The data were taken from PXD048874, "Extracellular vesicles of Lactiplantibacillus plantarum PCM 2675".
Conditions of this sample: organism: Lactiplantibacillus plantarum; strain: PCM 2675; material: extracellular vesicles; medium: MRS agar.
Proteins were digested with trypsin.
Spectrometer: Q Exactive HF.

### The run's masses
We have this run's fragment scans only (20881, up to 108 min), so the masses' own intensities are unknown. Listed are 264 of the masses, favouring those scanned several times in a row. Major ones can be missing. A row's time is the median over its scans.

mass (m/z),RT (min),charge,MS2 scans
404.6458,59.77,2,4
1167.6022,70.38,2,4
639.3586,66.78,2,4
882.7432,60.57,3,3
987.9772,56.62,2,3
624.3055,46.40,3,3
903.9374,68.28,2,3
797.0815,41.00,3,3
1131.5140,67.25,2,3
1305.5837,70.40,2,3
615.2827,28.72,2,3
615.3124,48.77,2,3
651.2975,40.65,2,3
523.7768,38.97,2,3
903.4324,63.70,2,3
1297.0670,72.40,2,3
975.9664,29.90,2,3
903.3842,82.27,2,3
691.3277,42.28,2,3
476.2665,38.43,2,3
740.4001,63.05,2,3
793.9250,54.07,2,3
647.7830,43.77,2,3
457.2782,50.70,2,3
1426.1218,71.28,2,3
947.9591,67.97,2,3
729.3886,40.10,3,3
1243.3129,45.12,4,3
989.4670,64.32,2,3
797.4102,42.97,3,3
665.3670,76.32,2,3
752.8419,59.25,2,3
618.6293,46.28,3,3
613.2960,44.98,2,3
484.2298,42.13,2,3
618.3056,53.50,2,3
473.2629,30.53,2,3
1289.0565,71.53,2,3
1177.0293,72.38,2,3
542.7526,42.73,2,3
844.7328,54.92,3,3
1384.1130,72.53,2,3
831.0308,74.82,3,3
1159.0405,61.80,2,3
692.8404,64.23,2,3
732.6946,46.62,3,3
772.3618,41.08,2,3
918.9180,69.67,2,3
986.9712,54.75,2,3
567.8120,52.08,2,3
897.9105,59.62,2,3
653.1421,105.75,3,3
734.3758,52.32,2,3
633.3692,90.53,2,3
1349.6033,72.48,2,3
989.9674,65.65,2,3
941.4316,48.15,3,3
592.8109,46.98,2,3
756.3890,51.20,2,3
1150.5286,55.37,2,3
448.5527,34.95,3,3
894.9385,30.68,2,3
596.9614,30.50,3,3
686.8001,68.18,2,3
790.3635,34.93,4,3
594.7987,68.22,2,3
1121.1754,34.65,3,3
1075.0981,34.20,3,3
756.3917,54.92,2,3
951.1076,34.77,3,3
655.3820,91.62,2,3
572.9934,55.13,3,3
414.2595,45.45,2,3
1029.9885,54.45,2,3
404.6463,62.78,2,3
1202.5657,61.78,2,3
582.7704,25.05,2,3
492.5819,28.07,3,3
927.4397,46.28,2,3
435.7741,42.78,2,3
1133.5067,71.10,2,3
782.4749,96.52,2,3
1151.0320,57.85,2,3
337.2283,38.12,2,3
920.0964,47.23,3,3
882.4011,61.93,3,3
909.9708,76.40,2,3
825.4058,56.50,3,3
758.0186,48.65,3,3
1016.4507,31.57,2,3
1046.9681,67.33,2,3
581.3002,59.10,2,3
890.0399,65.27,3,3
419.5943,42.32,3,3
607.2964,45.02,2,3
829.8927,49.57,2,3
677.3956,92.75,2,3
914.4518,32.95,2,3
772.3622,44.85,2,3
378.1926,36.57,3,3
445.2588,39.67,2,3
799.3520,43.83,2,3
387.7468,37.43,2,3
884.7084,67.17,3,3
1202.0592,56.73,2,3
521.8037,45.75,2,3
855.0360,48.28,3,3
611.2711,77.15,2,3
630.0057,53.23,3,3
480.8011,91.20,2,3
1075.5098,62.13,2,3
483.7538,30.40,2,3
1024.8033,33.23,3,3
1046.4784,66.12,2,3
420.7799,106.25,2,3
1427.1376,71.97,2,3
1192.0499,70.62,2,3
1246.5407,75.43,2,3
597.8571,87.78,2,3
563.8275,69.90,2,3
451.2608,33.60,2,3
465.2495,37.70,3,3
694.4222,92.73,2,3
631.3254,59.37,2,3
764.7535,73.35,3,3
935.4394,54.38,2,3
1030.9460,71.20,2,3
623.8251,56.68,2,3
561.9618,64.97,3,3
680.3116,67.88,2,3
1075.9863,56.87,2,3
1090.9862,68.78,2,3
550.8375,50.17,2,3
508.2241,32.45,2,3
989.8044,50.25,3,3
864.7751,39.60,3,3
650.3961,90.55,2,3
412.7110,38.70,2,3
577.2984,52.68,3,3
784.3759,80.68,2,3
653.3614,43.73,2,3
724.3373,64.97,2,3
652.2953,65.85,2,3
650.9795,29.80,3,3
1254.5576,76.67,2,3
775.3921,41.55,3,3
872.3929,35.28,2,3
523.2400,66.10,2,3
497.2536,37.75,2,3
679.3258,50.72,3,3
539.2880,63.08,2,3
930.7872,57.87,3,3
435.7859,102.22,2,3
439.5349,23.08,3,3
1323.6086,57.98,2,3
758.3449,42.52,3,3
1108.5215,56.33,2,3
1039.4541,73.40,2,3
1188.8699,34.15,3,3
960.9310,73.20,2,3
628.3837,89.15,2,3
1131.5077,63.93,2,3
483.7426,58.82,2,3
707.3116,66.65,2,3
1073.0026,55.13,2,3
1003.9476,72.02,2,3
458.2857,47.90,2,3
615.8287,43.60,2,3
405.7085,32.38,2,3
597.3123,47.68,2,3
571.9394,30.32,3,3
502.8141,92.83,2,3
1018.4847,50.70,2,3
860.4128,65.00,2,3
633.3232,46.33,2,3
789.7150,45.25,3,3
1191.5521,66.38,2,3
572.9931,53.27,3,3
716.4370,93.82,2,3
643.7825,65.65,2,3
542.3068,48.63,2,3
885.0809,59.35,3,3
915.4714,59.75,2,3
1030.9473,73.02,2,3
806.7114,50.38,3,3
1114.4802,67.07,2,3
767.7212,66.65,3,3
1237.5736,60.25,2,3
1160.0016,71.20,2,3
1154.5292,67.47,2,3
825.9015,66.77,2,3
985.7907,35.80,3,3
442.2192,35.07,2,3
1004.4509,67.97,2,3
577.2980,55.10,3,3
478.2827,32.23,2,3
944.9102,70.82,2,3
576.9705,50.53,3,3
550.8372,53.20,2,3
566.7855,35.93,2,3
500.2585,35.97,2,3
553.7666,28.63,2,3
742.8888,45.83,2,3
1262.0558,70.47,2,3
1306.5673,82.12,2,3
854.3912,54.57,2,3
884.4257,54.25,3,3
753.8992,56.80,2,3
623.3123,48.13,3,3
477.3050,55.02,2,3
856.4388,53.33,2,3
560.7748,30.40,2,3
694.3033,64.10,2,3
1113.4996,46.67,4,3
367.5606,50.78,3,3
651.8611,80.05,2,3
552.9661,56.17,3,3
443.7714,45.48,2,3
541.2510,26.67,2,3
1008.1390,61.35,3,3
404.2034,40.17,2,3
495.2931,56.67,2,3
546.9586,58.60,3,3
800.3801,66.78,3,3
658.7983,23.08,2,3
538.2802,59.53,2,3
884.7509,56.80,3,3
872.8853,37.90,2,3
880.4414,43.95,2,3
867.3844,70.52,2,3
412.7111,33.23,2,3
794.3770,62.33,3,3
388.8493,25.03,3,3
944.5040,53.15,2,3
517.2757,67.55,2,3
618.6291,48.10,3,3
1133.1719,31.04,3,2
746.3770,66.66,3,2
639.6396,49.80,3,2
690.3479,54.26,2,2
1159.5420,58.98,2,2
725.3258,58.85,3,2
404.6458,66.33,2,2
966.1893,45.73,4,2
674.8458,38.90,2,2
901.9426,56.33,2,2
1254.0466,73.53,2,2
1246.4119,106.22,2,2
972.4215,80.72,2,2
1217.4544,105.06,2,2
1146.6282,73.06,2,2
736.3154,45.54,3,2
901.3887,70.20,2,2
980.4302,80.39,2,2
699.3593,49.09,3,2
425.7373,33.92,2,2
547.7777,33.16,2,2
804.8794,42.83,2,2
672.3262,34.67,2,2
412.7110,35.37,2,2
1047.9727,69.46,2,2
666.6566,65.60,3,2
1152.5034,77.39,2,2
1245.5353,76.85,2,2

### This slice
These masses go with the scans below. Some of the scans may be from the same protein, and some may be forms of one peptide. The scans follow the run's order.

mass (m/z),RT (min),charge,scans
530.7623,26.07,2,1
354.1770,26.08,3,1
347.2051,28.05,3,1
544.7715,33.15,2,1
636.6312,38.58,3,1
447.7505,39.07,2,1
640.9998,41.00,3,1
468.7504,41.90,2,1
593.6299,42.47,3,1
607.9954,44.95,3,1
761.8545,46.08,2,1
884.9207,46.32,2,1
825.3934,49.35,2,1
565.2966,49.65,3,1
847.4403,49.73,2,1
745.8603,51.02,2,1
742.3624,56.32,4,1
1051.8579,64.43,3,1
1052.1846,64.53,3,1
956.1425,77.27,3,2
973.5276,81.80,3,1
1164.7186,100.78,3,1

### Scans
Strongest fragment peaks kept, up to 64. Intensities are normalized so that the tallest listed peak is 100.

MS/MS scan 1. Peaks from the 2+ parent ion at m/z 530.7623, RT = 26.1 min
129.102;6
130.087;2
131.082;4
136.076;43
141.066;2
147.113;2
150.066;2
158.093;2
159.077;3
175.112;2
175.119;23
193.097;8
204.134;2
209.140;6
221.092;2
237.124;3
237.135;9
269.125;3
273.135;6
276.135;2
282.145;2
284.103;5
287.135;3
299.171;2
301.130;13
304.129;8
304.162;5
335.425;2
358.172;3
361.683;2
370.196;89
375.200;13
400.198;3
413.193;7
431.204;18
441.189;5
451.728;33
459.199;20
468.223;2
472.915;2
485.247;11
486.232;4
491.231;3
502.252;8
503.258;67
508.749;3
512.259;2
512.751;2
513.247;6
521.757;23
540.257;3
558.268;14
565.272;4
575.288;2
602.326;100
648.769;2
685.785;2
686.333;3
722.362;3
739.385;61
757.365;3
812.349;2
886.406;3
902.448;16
Matched peaks: {"175.119": "y1 +R", "304.162": "y2 +E", "375.200": "y3 +A", "503.258": "y4 +Q", "602.326": "y5 +V", "739.385": "y6 +H", "370.196": "y6++", "902.448": "y7 +Y", "451.728": "y7++", "502.252": "y8++ +T", "159.077": "b2 +GT", "459.199": "b4 +YH", "558.268": "b5 +V", "686.333": "b6 +Q", "757.365": "b7 +A", "886.406": "b8 +E", "158.093": "y1-NH3", "287.135": "y2-NH3", "358.172": "y3-NH3", "485.247": "y4-H2O", "486.232": "y4-NH3", "722.362": "y6-NH3", "361.683": "y6-NH3++", "141.066": "b2-H2O", "304.129": "b3-H2O", "441.189": "b4-H2O", "540.257": "b5-H2O", "131.082": "a2", "431.204": "a4", "521.757": "prec-H2O++", "209.140": "int HV-CO", "237.135": "int HV", "273.135": "int YH-CO", "299.171": "int VQA", "301.130": "int YH", "400.198": "int YHV", "136.076": "imm. Y"}
Assignment: GTYHVQAER (0.99)

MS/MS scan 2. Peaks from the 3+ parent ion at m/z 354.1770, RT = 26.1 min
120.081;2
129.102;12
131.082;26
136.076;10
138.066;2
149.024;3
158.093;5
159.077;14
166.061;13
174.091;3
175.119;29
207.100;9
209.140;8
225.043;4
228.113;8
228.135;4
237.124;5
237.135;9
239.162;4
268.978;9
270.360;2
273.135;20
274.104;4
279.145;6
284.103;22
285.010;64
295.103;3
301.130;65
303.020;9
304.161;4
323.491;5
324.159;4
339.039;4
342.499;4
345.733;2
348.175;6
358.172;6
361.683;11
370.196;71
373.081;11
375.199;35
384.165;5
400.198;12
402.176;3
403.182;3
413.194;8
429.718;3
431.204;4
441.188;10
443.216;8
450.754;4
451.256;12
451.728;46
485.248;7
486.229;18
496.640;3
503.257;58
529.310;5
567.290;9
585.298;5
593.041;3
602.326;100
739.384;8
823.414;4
The same neutral mass as scan 1, in a different charge state and at about the same time. Shared peaks include scan 1's y1, y2, y3, y4, y5, y6, y6++ and y7++.
Matched peaks: {"175.119": "y1 +R", "304.161": "y2 +E", "375.199": "y3 +A", "503.257": "y4 +Q", "602.326": "y5 +V", "739.384": "y6 +H", "370.196": "y6++", "451.728": "y7++ +Y", "159.077": "b2 +GT", "158.093": "y1-NH3", "358.172": "y3-NH3", "485.248": "y4-H2O", "486.229": "y4-NH3", "585.298": "y5-NH3", "361.683": "y6-NH3++", "443.216": "y7-NH3++", "441.188": "b4-H2O", "131.082": "a2", "348.175": "prec-H2O+++", "209.140": "int HV-CO", "228.135": "int VQ", "237.135": "int HV", "273.135": "int YH-CO", "301.130": "int YH", "384.165": "int TYH-H2O", "400.198": "int YHV", "402.176": "int TYH", "136.076": "imm. Y"}
Assignment: GTYHVQAER (0.99)

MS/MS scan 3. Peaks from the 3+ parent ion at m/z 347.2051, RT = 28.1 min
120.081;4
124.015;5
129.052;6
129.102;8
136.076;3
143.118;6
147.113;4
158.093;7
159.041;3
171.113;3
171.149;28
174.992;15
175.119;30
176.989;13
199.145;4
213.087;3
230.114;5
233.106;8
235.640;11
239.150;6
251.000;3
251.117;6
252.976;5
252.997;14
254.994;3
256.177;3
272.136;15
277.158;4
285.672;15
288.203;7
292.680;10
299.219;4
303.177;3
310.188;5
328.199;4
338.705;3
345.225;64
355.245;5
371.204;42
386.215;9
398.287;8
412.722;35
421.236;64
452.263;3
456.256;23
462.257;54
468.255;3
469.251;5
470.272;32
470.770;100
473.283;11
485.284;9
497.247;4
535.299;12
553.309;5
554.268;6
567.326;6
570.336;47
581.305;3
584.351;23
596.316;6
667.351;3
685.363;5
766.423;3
Matched peaks: {"175.119": "y1 +R", "303.177": "y2 +Q", "570.336": "y5 +AVP", "285.672": "y5++", "256.177": "b2 +RV", "371.204": "b3 +D", "470.272": "b4 +V", "235.640": "b4++", "158.093": "y1-NH3", "553.309": "y5-NH3", "277.158": "y5-NH3++", "766.423": "y7-H2O", "239.150": "b2-NH3", "120.081": "b2-NH3++", "452.263": "b4-H2O"}
Assignment: RVDVAVPQR (0.65)

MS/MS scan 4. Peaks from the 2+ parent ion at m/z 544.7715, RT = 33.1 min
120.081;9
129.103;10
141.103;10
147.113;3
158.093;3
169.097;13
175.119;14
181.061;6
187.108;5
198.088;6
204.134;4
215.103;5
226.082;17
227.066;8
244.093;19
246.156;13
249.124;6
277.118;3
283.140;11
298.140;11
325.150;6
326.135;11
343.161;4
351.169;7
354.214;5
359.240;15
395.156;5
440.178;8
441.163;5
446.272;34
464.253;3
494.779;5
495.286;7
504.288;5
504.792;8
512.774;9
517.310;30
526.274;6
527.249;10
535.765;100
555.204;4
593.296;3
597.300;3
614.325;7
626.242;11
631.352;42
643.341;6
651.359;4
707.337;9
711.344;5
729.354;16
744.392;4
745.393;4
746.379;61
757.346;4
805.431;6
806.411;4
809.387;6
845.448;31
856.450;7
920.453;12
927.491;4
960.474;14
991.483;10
Matched peaks: {"147.113": "y1 +K", "204.134": "y2 +G", "351.169": "y3 +M[+15.9949]", "464.253": "y4 +L", "593.296": "y5 +E", "707.337": "y6 +N", "806.411": "y7 +V", "920.453": "y8 +N", "991.483": "y9 +A", "169.097": "b2 +PA", "283.140": "b3 +N", "129.103": "y1-H2O", "187.108": "y2-NH3", "643.341": "y6-CH4SO", "856.450": "y8-CH4SO", "927.491": "y9-CH4SO", "141.103": "a2", "512.774": "prec-CH4SO++", "535.765": "prec-H2O++", "325.150": "int VNE-H2O", "343.161": "int VNE"}
Assignment: PANVNELM[+15.9949]GK (0.98)

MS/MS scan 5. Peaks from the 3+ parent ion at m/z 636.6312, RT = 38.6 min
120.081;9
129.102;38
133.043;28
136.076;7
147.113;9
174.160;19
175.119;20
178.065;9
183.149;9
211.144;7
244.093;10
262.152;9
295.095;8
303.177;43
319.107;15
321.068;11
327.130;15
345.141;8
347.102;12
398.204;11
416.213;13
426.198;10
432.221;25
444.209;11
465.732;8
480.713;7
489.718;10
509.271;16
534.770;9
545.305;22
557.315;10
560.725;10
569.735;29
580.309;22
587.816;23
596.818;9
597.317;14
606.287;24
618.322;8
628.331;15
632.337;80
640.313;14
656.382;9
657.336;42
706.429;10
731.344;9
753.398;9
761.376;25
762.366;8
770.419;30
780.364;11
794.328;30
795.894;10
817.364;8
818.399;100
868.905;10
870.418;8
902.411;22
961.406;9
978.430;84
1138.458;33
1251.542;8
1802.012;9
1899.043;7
Matched peaks: {"175.119": "y1 +R", "303.177": "y2 +Q", "432.221": "y3 +E", "545.305": "y4 +L", "632.337": "y5 +S", "761.376": "y6 +E", "818.399": "y7 +G", "978.430": "y8 +C[+57.0215]", "489.718": "y8++", "1138.458": "y9 +C[+57.0215]", "569.735": "y9++", "1251.542": "y10 +I", "731.344": "y12++ +PI", "868.905": "y14++ +M[+15.9949]K", "319.107": "b3 +NGM[+15.9949]", "657.336": "b6 +KPI", "770.419": "b7 +I", "465.732": "b8++ +C[+57.0215]", "961.406": "y8-NH3", "480.713": "y8-H2O++", "560.725": "y9-H2O++", "640.313": "b6-NH3", "706.429": "b7-CH4SO", "753.398": "b7-NH3", "183.149": "int PI-CO", "211.144": "int PI", "321.068": "int C[+57.0215]C[+57.0215]", "347.102": "int C[+57.0215]GE", "133.043": "imm. C(cam)"}
Assignment: NGM[+15.9949]KPIIC[+57.0215]C[+57.0215]GESLEQR (0.99)

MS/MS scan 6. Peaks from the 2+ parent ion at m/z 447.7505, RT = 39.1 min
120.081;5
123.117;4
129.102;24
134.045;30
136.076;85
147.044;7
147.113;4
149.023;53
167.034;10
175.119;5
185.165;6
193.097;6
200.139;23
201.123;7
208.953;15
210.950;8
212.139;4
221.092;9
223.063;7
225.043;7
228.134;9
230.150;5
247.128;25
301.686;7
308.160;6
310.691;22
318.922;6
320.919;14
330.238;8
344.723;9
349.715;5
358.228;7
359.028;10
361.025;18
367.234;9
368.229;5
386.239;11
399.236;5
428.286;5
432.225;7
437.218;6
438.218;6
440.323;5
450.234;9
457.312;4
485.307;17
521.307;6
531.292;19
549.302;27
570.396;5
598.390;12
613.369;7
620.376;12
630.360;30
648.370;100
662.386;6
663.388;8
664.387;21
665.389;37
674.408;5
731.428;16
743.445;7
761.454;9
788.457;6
Matched peaks: {"134.045": "y1 +D", "247.128": "y2 +I", "674.408": "y6", "731.428": "y7 +G", "221.092": "b2 +YG", "450.234": "b4 +TK", "549.302": "b5 +V", "648.370": "b6 +V", "761.454": "b7 +I", "432.225": "b4-H2O", "531.292": "b5-H2O", "630.360": "b6-H2O", "743.445": "b7-H2O", "193.097": "a2", "521.307": "a5", "620.376": "a6", "212.139": "int TK-H2O", "230.150": "int TK", "386.239": "int GTKV", "428.286": "int TKVV", "440.323": "int KVVI", "136.076": "imm. Y"}
Assignment: YGTKVVID (0.99)

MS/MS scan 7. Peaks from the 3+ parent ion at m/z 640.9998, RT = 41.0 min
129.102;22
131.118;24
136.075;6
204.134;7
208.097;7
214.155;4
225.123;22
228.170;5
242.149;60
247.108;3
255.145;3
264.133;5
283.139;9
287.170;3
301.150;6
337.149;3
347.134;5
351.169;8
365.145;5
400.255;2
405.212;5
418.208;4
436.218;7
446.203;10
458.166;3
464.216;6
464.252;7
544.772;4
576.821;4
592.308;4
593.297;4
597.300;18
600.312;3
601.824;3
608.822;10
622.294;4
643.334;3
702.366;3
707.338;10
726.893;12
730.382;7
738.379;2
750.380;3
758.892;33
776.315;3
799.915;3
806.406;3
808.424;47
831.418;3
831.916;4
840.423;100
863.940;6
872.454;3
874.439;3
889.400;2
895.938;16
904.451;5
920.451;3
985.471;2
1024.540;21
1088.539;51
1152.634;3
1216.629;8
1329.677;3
Against scan 4, this peptide measures about 832.45 Da heavier. Recurring here: scan 4's y2, y3, y4, y5, y6, y7 and y8.
Matched peaks: {"204.134": "y2 +GK", "351.169": "y3 +M[+15.9949]", "464.252": "y4 +L", "593.297": "y5 +E", "707.338": "y6 +N", "806.406": "y7 +V", "920.451": "y8 +N", "1088.539": "y10 +PA", "544.772": "y10++", "1216.629": "y11 +K", "608.822": "y11++", "730.382": "y14++ +GSV", "758.892": "y15++ +G", "840.423": "y16++ +Y", "904.451": "y17++ +Q", "242.149": "b2 +IQ", "405.212": "b3 +Y", "129.102": "y1-H2O", "287.170": "y3-CH4SO", "400.255": "y4-CH4SO", "1024.540": "y10-CH4SO", "1152.634": "y11-CH4SO", "576.821": "y11-CH4SO++", "600.312": "y11-NH3++", "726.893": "y15-CH4SO++", "750.380": "y15-NH3++", "808.424": "y16-CH4SO++", "831.418": "y16-H2O++", "831.916": "y16-NH3++", "872.454": "y17-CH4SO++", "895.938": "y17-NH3++", "225.123": "b2-NH3", "214.155": "a2", "228.170": "int VK", "283.139": "int PAN", "301.150": "int GGSV", "365.145": "int YGGS", "136.075": "imm. Y"}
Assignment: IQYGGSVKPANVNELM[+15.9949]GK (0.99)

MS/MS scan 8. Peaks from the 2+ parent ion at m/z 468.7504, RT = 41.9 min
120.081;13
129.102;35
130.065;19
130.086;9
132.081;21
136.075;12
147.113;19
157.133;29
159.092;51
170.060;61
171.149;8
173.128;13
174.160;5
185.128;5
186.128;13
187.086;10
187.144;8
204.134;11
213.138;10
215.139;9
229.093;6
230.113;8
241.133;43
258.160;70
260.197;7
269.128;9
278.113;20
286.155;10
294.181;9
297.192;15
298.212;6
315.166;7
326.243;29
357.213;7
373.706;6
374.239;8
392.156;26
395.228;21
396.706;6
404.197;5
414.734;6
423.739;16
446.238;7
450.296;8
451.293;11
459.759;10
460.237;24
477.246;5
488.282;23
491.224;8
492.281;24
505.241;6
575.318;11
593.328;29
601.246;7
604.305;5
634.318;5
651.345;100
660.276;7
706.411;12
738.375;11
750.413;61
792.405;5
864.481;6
Matched peaks: {"147.113": "y1 +K", "260.197": "y2 +I", "374.239": "y3 +N", "488.282": "y4 +N", "651.345": "y5 +Y", "750.413": "y6 +V", "286.155": "b2 +WV", "129.102": "y1-H2O", "130.086": "y1-NH3", "357.213": "y3-NH3", "634.318": "y5-NH3", "660.276": "b5-NH3", "258.160": "a2", "460.237": "prec-NH3++", "392.156": "int YNN", "491.224": "int VYNN", "505.241": "int YNNI", "136.075": "imm. Y", "159.092": "imm. W"}
Assignment: WVYNNIK (0.99)
Further peaks fit a co-eluting peptide: AGTLTPTFK/2 at m/z 468.26, with b3 230.113, y2 294.181, y3 395.228, y4 492.281, y5 593.328, y6 706.411, y8 864.481

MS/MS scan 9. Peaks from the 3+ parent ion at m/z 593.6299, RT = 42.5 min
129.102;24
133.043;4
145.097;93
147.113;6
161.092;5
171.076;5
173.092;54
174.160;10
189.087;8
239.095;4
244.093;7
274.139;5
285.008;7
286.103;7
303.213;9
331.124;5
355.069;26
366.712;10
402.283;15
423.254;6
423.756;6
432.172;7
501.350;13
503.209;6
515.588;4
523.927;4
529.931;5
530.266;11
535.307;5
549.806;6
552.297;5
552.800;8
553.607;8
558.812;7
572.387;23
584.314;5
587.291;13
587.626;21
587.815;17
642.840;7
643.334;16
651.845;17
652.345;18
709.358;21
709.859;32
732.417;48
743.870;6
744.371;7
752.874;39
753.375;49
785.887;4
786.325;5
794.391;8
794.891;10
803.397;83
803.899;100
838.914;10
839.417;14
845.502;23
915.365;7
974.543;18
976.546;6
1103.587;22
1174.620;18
Matched peaks: {"147.113": "y1 +K", "303.213": "y2 +R", "402.283": "y3 +V", "501.350": "y4 +V", "572.387": "y5 +A", "732.417": "y6 +C[+57.0215]", "366.712": "y6++", "845.502": "y7 +I", "423.254": "y7++", "974.543": "y8 +E", "1103.587": "y9 +E", "552.297": "y9++", "1174.620": "y10 +A", "587.815": "y10++", "651.845": "y11++ +Q", "709.358": "y12++ +D", "752.874": "y13++ +S", "803.397": "y14++ +T", "838.914": "y15++ +A", "173.092": "b2 +TA", "274.139": "b3 +T", "129.102": "y1-H2O", "642.840": "y11-H2O++", "643.334": "y11-NH3++", "743.870": "y13-H2O++", "794.391": "y14-H2O++", "794.891": "y14-NH3++", "786.325": "b8-H2O", "915.365": "b9-H2O", "145.097": "a2", "587.291": "prec-H2O+++", "161.092": "int TS-CO", "171.076": "int TS-H2O", "189.087": "int TS", "244.093": "int DQ", "331.124": "int SDQ", "432.172": "int TSDQ", "133.043": "imm. C(cam)", "423.756": "y7++ iso1", "552.800": "y9++ iso1", "587.626": "prec-H2O+++ iso1", "652.345": "y11++ iso1", "709.859": "y12++ iso1", "744.371": "y13-H2O++ iso1", "753.375": "y13++ iso1", "803.899": "y14++ iso1", "839.417": "y15++ iso1"}
Assignment: TATSDQAEEIC[+57.0215]AVVRK as its M+1 isotope (0.99)

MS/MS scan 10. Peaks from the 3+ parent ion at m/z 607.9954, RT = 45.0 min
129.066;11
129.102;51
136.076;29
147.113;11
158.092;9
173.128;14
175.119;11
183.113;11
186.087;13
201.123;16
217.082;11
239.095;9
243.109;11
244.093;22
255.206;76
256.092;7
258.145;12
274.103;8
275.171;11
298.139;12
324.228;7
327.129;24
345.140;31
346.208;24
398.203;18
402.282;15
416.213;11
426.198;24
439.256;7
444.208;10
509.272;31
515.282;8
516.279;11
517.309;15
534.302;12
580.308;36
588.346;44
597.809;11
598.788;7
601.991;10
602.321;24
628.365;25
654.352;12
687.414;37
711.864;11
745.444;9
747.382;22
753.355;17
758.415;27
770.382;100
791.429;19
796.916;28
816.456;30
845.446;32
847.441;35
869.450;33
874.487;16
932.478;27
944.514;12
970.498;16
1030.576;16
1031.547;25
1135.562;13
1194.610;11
Matched peaks: {"175.119": "y1 +R", "402.282": "y3 +KV", "517.309": "y4 +D", "588.346": "y5 +A", "687.414": "y6 +V", "816.456": "y7 +E", "944.514": "y8 +Q", "1031.547": "y9 +S", "516.279": "y9++", "1194.610": "y10 +Y", "597.809": "y10++", "654.352": "y11++ +L", "711.864": "y12++ +D", "747.382": "y13++ +A", "796.916": "y14++ +V", "847.441": "y15++ +T", "515.282": "b5", "258.145": "b5++", "628.365": "b6 +L", "791.429": "b7 +Y", "1135.562": "b10 +SQE", "158.092": "y1-NH3", "601.991": "prec-H2O+++", "602.321": "prec-NH3+++", "327.129": "int SQE-H2O", "345.140": "int SQE", "444.208": "int SQEV", "136.076": "imm. Y"}
Assignment: KTVADLYSQEVADKVR (0.99)

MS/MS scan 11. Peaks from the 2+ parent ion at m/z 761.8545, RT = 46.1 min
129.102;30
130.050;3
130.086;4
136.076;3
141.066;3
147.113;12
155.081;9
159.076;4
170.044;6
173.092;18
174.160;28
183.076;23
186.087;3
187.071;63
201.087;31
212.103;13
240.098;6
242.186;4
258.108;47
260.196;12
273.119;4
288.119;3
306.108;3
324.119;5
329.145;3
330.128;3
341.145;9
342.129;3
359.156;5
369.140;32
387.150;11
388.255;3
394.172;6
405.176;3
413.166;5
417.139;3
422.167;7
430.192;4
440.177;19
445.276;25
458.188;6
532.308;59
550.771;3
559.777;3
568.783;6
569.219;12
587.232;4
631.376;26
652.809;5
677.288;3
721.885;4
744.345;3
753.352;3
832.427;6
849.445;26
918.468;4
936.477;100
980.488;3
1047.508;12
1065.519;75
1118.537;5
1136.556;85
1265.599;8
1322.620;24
Matched peaks: {"147.113": "y1 +K", "260.196": "y2 +I", "388.255": "y3 +Q", "445.276": "y4 +G", "532.308": "y5 +S", "631.376": "y6 +V", "849.445": "y7 +W[+31.9898]", "936.477": "y8 +S", "1065.519": "y9 +E", "1136.556": "y10 +A", "568.783": "y10++", "1265.599": "y11 +E", "1322.620": "y12 +G", "201.087": "b2 +EA", "258.108": "b3 +G", "387.150": "b4 +E", "458.188": "b5 +A", "587.232": "b6 +E", "129.102": "y1-H2O", "130.086": "y1-NH3", "242.186": "y2-H2O", "832.427": "y7-NH3", "918.468": "y8-H2O", "1047.508": "y9-H2O", "1118.537": "y10-H2O", "559.777": "y10-H2O++", "652.809": "y12-H2O++", "183.076": "b2-H2O", "240.098": "b3-H2O", "369.140": "b4-H2O", "440.177": "b5-H2O", "569.219": "b6-H2O", "173.092": "a2", "359.156": "a4", "430.192": "a5", "159.076": "int GE-CO", "186.087": "int GQ", "187.071": "int GE", "273.119": "int SGQ", "288.119": "int AES", "306.108": "int SW[+31.9898]", "329.145": "int AGEA", "330.128": "int EAE", "405.176": "int SW[+31.9898]V"}
Assignment: EAGEAESW[+31.9898]VSGQIK (0.90)

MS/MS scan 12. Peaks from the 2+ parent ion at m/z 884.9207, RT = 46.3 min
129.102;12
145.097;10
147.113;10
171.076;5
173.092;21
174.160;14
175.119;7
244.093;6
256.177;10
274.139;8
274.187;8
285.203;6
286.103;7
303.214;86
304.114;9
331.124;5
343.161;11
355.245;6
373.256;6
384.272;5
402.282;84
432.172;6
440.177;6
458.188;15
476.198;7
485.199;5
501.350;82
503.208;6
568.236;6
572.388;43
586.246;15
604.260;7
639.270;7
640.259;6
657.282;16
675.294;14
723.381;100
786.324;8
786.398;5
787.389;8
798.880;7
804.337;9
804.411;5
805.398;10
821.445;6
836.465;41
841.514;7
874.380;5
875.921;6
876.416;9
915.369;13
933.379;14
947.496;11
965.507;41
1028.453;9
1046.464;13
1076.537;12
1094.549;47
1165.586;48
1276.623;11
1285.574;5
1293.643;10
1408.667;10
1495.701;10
Matched peaks: {"147.113": "y1 +K", "303.214": "y2 +R", "402.282": "y3 +V", "501.350": "y4 +V", "572.388": "y5 +A", "723.381": "y6 +C[+47.9847]", "836.465": "y7 +I", "965.507": "y8 +E", "1094.549": "y9 +E", "1165.586": "y10 +A", "1293.643": "y11 +Q", "1408.667": "y12 +D", "1495.701": "y13 +S", "798.880": "y14++ +T", "173.092": "b2 +TA", "274.139": "b3 +T", "476.198": "b5 +SD", "604.260": "b6 +Q", "675.294": "b7 +A", "804.337": "b8 +E", "933.379": "b9 +E", "1046.464": "b10 +I", "129.102": "y1-H2O", "285.203": "y2-H2O", "384.272": "y3-H2O", "947.496": "y8-H2O", "1076.537": "y9-H2O", "1276.623": "y11-NH3", "343.161": "b4-H2O", "458.188": "b5-H2O", "586.246": "b6-H2O", "657.282": "b7-H2O", "786.324": "b8-H2O", "915.369": "b9-H2O", "1028.453": "b10-H2O", "145.097": "a2", "875.921": "prec-H2O++", "876.416": "prec-NH3++", "244.093": "int DQ", "256.177": "int VR", "286.103": "int TSD-H2O", "304.114": "int TSD", "331.124": "int SDQ", "355.245": "int VVR", "432.172": "int TSDQ"}
Assignment: TATSDQAEEIC[+47.9847]AVVRK (0.90)

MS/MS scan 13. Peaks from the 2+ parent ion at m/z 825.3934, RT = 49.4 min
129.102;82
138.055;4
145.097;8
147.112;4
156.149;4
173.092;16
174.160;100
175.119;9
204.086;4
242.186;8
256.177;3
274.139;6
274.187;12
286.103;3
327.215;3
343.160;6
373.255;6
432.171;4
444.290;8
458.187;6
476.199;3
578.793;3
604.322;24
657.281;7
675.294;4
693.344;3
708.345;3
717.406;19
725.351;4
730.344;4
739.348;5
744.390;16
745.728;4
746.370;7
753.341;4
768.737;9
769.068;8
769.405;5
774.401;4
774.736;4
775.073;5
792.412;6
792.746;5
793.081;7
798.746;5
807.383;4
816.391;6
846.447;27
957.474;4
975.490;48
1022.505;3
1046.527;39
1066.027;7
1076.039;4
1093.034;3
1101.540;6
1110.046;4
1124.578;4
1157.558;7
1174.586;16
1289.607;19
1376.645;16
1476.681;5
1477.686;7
Against scan 12, this peptide measures about 119.05 Da lighter. Shared peaks include that scan's b2, b3, b5 and b7. Shifted by that mass: scan 12's y6 to 604.322 (y5 here), y7 to 717.406 (y6 here), y8 to 846.447 (y7 here), y9 to 975.490 (y8 here), y10 to 1046.527 (y9 here).
Matched peaks: {"175.119": "y1 +R", "274.187": "y2 +V", "373.255": "y3 +V", "444.290": "y4 +A", "604.322": "y5 +C[+57.0215]", "717.406": "y6 +I", "846.447": "y7 +E", "975.490": "y8 +E", "1046.527": "y9 +A", "1174.586": "y10 +Q", "1289.607": "y11 +D", "1376.645": "y12 +S", "1477.686": "y13 +T", "739.348": "y13++", "173.092": "b2 +TA", "274.139": "b3 +T", "476.199": "b5 +SD", "675.294": "b7 +QA", "256.177": "y2-H2O", "957.474": "y8-H2O", "1157.558": "y10-NH3", "578.793": "y10-H2O++", "730.344": "y13-H2O++", "343.160": "b4-H2O", "458.187": "b5-H2O", "657.281": "b7-H2O", "145.097": "a2", "816.391": "prec-H2O++", "432.171": "int TSDQ"}
Assignment: TATSDQAEEIC[+57.0215]AVVR (0.99)

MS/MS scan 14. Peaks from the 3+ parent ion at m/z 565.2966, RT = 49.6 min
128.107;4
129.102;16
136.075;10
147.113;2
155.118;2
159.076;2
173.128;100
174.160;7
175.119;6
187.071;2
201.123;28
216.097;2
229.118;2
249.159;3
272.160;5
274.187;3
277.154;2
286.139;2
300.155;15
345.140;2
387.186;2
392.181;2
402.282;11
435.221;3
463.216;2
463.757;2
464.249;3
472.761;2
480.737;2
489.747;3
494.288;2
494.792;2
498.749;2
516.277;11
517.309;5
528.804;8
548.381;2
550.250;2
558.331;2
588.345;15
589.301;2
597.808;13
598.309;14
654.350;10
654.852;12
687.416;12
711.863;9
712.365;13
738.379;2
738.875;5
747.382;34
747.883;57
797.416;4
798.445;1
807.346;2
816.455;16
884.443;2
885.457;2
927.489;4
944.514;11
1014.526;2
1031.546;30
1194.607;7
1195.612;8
Relative to scan 10, this peptide measures about 128.10 Da lighter. Shared peaks include that scan's y8, y9, y9++, y10, y10++, y11++, y12++ and y13++. Moved by the same mass: that scan's b5 to 387.186 (b4 here).
Matched peaks: {"175.119": "y1 +R", "274.187": "y2 +V", "402.282": "y3 +K", "517.309": "y4 +D", "588.345": "y5 +A", "687.416": "y6 +V", "816.455": "y7 +E", "944.514": "y8 +Q", "472.761": "y8++", "1031.546": "y9 +S", "516.277": "y9++", "1194.607": "y10 +Y", "597.808": "y10++", "654.350": "y11++ +L", "711.863": "y12++ +D", "747.382": "y13++ +A", "201.123": "b2 +TV", "272.160": "b3 +A", "387.186": "b4 +D", "798.445": "y7-H2O", "927.489": "y8-NH3", "463.757": "y8-H2O++", "464.249": "y8-NH3++", "1014.526": "y9-NH3", "589.301": "y10-NH3++", "738.379": "y13-H2O++", "738.875": "y13-NH3++", "173.128": "a2", "159.076": "int AD-CO", "187.071": "int AD", "216.097": "int SQ", "229.118": "int DL", "249.159": "int LY-CO", "277.154": "int LY", "286.139": "int VAD", "300.155": "int ADL", "345.140": "int SQE", "392.181": "int DLY", "463.216": "int ADLY", "136.075": "imm. Y", "598.309": "y10++ iso1", "654.852": "y11++ iso1", "712.365": "y12++ iso1", "747.883": "y13++ iso1", "1195.612": "y10 iso1"}
Assignment: TVADLYSQEVADKVR (0.99)

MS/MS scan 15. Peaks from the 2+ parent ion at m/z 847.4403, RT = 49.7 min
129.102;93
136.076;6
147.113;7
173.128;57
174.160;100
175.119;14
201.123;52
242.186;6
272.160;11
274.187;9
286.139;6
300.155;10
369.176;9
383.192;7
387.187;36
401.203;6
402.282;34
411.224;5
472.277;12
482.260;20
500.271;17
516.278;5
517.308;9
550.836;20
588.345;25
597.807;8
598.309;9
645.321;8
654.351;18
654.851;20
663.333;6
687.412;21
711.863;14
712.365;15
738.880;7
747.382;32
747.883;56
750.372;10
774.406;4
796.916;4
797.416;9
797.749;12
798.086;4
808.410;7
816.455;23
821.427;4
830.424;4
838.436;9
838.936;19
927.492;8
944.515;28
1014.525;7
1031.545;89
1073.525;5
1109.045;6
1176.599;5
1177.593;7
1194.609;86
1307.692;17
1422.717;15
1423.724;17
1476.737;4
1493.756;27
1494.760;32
Same neutral mass as scan 14, at another charge and at about the same time. Shared peaks include scan 14's y8, y9, y9++, y10, y10++, y11++, y12++ and y13++.
Matched peaks: {"175.119": "y1 +R", "274.187": "y2 +V", "402.282": "y3 +K", "517.308": "y4 +D", "588.345": "y5 +A", "687.412": "y6 +V", "816.455": "y7 +E", "944.515": "y8 +Q", "1031.545": "y9 +S", "516.278": "y9++", "1194.609": "y10 +Y", "597.807": "y10++", "1307.692": "y11 +L", "654.351": "y11++", "1422.717": "y12 +D", "711.863": "y12++", "1493.756": "y13 +A", "747.382": "y13++", "796.916": "y14++ +V", "201.123": "b2 +TV", "272.160": "b3 +A", "387.187": "b4 +D", "500.271": "b5 +L", "663.333": "b6 +Y", "750.372": "b7 +S", "927.492": "y8-NH3", "1014.525": "y9-NH3", "1176.599": "y10-H2O", "1476.737": "y13-NH3", "369.176": "b4-H2O", "482.260": "b5-H2O", "645.321": "b6-H2O", "173.128": "a2", "472.277": "a5", "838.436": "prec-H2O++", "286.139": "int VAD", "300.155": "int ADL", "136.076": "imm. Y", "598.309": "y10++ iso1", "654.851": "y11++ iso1", "712.365": "y12++ iso1", "747.883": "y13++ iso1", "1177.593": "y10-H2O iso1", "1423.724": "y12 iso1", "1494.760": "y13 iso1"}
Assignment: TVADLYSQEVADKVR (0.99)

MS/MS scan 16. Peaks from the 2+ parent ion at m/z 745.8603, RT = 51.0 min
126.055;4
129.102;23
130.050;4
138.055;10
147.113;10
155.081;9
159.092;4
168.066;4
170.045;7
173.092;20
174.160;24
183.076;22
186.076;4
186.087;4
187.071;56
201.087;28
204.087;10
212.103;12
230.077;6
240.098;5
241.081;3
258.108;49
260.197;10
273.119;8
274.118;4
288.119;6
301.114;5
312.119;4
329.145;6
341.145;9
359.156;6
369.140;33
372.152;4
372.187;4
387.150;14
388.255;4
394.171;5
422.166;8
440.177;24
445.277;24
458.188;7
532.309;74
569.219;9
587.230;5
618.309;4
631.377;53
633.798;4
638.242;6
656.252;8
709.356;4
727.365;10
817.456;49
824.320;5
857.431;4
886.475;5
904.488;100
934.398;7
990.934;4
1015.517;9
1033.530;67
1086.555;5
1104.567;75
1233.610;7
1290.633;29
Compared with scan 11, this peptide measures about 31.99 Da lighter. Recurring here: scan 11's b5, b6, y1, y2, y3, y4, y5 and y6. Shifted by that mass: that scan's y7 to 817.456, y8 to 904.488, y9 to 1033.530, y10 to 1104.567, y11 to 1233.610.
Matched peaks: {"147.113": "y1 +K", "260.197": "y2 +I", "388.255": "y3 +Q", "445.277": "y4 +G", "532.309": "y5 +S", "631.377": "y6 +V", "817.456": "y7 +W", "904.488": "y8 +S", "1033.530": "y9 +E", "1104.567": "y10 +A", "1233.610": "y11 +E", "1290.633": "y12 +G", "201.087": "b2 +EA", "258.108": "b3 +G", "387.150": "b4 +E", "458.188": "b5 +A", "587.230": "b6 +E", "129.102": "y1-H2O", "886.475": "y8-H2O", "1015.517": "y9-H2O", "1086.555": "y10-H2O", "183.076": "b2-H2O", "240.098": "b3-H2O", "369.140": "b4-H2O", "440.177": "b5-H2O", "569.219": "b6-H2O", "656.252": "b7-H2O", "173.092": "a2", "359.156": "a4", "186.087": "int GQ", "187.071": "int GE", "273.119": "int SGQ", "274.118": "int SW", "288.119": "int AES", "329.145": "int AGEA", "372.187": "int VSGQ", "159.092": "imm. W"}
Assignment: EAGEAESWVSGQIK (0.99)

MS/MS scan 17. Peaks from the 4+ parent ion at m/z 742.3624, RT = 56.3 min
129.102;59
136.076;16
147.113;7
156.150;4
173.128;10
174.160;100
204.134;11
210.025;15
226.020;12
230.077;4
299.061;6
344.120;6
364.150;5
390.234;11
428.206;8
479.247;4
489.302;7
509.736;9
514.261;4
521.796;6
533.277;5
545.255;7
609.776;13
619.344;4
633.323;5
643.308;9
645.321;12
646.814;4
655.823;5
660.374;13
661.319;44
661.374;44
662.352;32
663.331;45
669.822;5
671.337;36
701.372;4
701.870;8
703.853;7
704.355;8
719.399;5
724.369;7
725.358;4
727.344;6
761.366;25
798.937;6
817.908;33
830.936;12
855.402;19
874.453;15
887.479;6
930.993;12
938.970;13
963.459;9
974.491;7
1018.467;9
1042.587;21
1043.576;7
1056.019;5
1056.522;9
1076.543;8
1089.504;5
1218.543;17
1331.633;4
Matched peaks: {"147.113": "y1 +K", "204.134": "y2 +G", "390.234": "y4 +SV", "489.302": "y5 +V", "719.399": "y7 +TE", "963.459": "y9 +DE", "1076.543": "y10 +I", "703.853": "y13++ +SDK", "761.366": "y14++ +D", "817.908": "y15++ +I", "874.453": "y16++ +I", "938.970": "y17++ +E", "974.491": "y18++ +A", "1056.019": "y19++ +Y", "704.355": "y19+++", "727.344": "b6", "855.402": "b7 +Q", "428.206": "b7++", "1018.467": "b8 +Y", "509.736": "b8++", "1089.504": "b9 +A", "545.255": "b9++", "1218.543": "b10 +E", "609.776": "b10++", "1331.633": "b11 +I", "129.102": "y1-H2O", "173.128": "a2", "364.150": "int YAE", "136.076": "imm. Y", "1056.522": "y19++ iso1"}
Assignment: TVEHM[+15.9949]LQYAEIIDSDKIDETEVSVGK as its M+1 isotope (0.99)

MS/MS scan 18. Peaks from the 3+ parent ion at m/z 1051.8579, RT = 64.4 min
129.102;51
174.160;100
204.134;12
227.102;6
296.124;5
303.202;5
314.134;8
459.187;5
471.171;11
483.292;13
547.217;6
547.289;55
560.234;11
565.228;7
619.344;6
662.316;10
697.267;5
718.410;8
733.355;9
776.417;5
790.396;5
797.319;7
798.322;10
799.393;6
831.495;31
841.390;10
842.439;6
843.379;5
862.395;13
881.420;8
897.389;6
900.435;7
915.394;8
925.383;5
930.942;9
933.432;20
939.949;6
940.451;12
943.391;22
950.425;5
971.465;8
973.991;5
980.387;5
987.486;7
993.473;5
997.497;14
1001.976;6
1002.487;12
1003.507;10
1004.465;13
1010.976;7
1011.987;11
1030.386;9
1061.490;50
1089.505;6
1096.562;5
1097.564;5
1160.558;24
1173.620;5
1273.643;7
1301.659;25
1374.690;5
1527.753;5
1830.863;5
Matched peaks: {"204.134": "y2 +GK", "303.202": "y3 +V", "547.289": "y5 +PM[+15.9949]", "662.316": "y6 +D", "733.355": "y7 +A", "862.395": "y8 +E", "933.432": "y9 +A", "1004.465": "y10 +A", "1061.490": "y11 +G", "1160.558": "y12 +V", "1273.643": "y13 +I", "1374.690": "y14 +T", "718.410": "b6", "831.495": "b7 +L", "1301.659": "b11", "1527.753": "b13 +PE", "939.949": "b16++ +SYT", "129.102": "y1-H2O", "483.292": "y5-CH4SO", "997.497": "y11-CH4SO", "1096.562": "y12-CH4SO", "930.942": "b16-H2O++", "987.486": "b17-H2O++", "227.102": "int EP", "296.124": "int PES-H2O", "314.134": "int PES", "459.187": "int DPM[+15.9949]V", "471.171": "int PDEE", "697.267": "int PDEEPE", "940.451": "b16++ iso1", "1097.564": "y12-CH4SO iso1"}
Assignment: IVTFKELPDEEPESYTIVGAAEADPM[+15.9949]VGK as its M+2 isotope (0.99)

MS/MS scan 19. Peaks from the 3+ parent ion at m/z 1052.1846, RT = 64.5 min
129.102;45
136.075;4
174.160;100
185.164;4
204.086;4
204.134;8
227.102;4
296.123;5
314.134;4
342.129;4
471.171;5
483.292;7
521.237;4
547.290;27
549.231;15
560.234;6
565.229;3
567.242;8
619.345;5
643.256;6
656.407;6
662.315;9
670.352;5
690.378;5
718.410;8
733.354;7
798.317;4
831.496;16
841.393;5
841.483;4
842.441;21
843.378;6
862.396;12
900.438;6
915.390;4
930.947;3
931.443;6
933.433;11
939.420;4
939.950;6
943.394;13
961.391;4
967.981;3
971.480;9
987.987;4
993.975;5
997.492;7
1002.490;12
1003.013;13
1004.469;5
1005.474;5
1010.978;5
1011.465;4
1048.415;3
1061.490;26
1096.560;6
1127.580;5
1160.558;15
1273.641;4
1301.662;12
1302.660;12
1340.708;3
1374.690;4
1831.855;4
Matched peaks: {"204.134": "y2 +GK", "547.290": "y5 +PM[+15.9949]V", "662.315": "y6 +D", "733.354": "y7 +A", "862.396": "y8 +E", "933.433": "y9 +A", "1004.469": "y10 +A", "1061.490": "y11 +G", "1160.558": "y12 +V", "1273.641": "y13 +I", "1374.690": "y14 +T", "718.410": "b6", "831.496": "b7 +L", "1301.662": "b11", "939.950": "b16++", "129.102": "y1-H2O", "483.292": "y5-CH4SO", "997.492": "y11-CH4SO", "1096.560": "y12-CH4SO", "930.947": "b16-H2O++", "931.443": "b16-NH3++", "987.987": "b17-NH3++", "185.164": "a2", "296.123": "int PES-H2O", "314.134": "int PES", "342.129": "int PDE", "471.171": "int PDEE", "136.075": "imm. Y", "1005.474": "y10 iso1", "1302.660": "b11 iso1"}
Assignment: IVTFKELPDEEPESYTIVGAAEADPM[+15.9949]VGK as its M+3 isotope (0.99)

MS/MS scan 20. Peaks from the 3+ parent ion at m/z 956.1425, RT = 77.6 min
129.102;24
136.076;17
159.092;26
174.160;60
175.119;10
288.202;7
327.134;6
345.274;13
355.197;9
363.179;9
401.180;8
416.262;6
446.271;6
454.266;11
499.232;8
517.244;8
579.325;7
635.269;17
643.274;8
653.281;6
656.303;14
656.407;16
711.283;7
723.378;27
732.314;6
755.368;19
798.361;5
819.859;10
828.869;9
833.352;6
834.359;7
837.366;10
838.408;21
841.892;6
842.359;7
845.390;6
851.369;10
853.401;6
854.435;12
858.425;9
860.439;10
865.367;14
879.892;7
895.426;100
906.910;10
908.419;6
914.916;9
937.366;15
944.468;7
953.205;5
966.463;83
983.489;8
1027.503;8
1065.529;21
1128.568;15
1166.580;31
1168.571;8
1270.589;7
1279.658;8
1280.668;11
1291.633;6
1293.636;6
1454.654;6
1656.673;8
Matched peaks: nothing assigned
Assignment: no reliable match

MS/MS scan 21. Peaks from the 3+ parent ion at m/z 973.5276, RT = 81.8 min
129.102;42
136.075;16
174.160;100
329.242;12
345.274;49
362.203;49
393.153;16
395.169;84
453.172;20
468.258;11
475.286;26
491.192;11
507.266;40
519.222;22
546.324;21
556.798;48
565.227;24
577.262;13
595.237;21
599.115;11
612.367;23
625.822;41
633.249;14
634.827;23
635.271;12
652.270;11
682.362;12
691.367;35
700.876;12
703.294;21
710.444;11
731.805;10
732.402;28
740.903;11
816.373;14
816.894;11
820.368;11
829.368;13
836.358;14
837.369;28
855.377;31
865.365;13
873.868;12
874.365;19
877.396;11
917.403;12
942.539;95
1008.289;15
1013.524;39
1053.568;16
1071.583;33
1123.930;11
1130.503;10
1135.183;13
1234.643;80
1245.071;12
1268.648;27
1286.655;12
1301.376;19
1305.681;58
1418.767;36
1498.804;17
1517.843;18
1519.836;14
Matched peaks: {"362.203": "y4", "475.286": "y5 +I", "546.324": "y6 +A", "732.402": "y7 +W", "942.539": "y9 +PI", "1071.583": "y10 +E", "1234.643": "y11 +Y", "1305.681": "y12 +A", "1418.767": "y13 +I", "1517.843": "y14 +V", "612.367": "b6", "1013.524": "b10", "507.266": "b10++", "556.798": "b11++ +V", "1286.655": "b13 +SS", "1498.804": "b15 +LV", "129.102": "y1-H2O", "1053.568": "y10-H2O", "700.876": "y13-H2O++", "1268.648": "b13-H2O", "634.827": "b13-H2O++", "691.367": "b14-H2O++", "740.903": "b15-H2O++", "468.258": "int PIWA", "136.075": "imm. Y"}
Assignment: AALKDLSADQVSSLVIAYEPIWAIGTGK as its M+2 isotope (0.99)

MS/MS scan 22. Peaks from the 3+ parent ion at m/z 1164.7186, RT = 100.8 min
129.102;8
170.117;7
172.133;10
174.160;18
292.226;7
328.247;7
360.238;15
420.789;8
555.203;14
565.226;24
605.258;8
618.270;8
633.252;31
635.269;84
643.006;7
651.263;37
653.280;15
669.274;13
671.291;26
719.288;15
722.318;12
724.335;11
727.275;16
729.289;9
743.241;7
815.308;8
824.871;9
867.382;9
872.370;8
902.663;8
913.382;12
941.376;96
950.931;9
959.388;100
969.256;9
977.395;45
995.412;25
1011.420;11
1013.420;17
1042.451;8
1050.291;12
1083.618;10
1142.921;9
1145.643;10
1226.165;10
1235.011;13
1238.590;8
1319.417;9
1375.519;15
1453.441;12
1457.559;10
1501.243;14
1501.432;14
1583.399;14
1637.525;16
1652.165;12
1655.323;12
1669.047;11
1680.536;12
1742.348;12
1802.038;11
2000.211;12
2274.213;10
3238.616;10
Matched peaks: nothing assigned
Assignment: no reliable match

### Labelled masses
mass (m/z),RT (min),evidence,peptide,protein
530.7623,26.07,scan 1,GTYHVQAER,D-alanyl-D-alanine carboxypeptidase (A0AAP1JZ09)
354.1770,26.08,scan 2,GTYHVQAER,D-alanyl-D-alanine carboxypeptidase (A0AAP1JZ09)
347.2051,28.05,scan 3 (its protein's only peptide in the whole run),RVDVAVPQR (uncertain),"Acyltransferase (A0ABD7IJX3), if the peptide is right (rests on one peptide)"
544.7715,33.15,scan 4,PANVNELM[+15.9949]GK,tpiA
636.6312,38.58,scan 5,NGM[+15.9949]KPIIC[+57.0215]C[+57.0215]GESLEQR,tpiA
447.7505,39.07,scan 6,YGTKVVID,D-alanyl-D-alanine carboxypeptidase (A0AAP1JZ09)
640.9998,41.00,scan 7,IQYGGSVKPANVNELM[+15.9949]GK,tpiA
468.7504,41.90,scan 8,WVYNNIK,D-alanyl-D-alanine carboxypeptidase (A0AAP1JZ09)
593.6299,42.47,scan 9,TATSDQAEEIC[+57.0215]AVVRK as its M+1 isotope,tpiA
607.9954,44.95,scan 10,KTVADLYSQEVADKVR,tpiA
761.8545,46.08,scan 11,EAGEAESW[+31.9898]VSGQIK,tpiA
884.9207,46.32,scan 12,TATSDQAEEIC[+47.9847]AVVRK,tpiA
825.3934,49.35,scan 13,TATSDQAEEIC[+57.0215]AVVR,tpiA
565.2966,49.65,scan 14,TVADLYSQEVADKVR,tpiA
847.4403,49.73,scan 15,TVADLYSQEVADKVR,tpiA
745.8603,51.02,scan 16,EAGEAESWVSGQIK,tpiA
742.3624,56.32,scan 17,TVEHM[+15.9949]LQYAEIIDSDKIDETEVSVGK as its M+1 isotope,greA2
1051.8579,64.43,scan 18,IVTFKELPDEEPESYTIVGAAEADPM[+15.9949]VGK as its M+2 isotope,greA2
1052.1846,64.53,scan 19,IVTFKELPDEEPESYTIVGAAEADPM[+15.9949]VGK as its M+3 isotope,greA2
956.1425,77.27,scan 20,no label,-
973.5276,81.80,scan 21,AALKDLSADQVSSLVIAYEPIWAIGTGK as its M+2 isotope,tpiA
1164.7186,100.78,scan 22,no label,-

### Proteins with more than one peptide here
- Scans 1, 2, 6 and 8: 3 peptides of D-alanyl-D-alanine carboxypeptidase (JH395_02505, A0AAP1JZ09, Lactiplantibacillus plantarum). These scans cover residues 122-130 and 195-209 of its 209 residues.
- Scans 4, 5, 7, 9, 10, 11, 12, 13, 14, 15, 16 and 21: 9 peptides of Triosephosphate isomerase (tpiA, Q88YH4, Lactiplantibacillus plantarum). These scans cover residues 119-225 of its 252 residues.
- Scans 17, 18 and 19: 2 peptides of Transcription elongation factor GreA 2 (greA2, Q88WQ9, Lactiplantibacillus plantarum). These scans cover residues 67-121 of its 160 residues.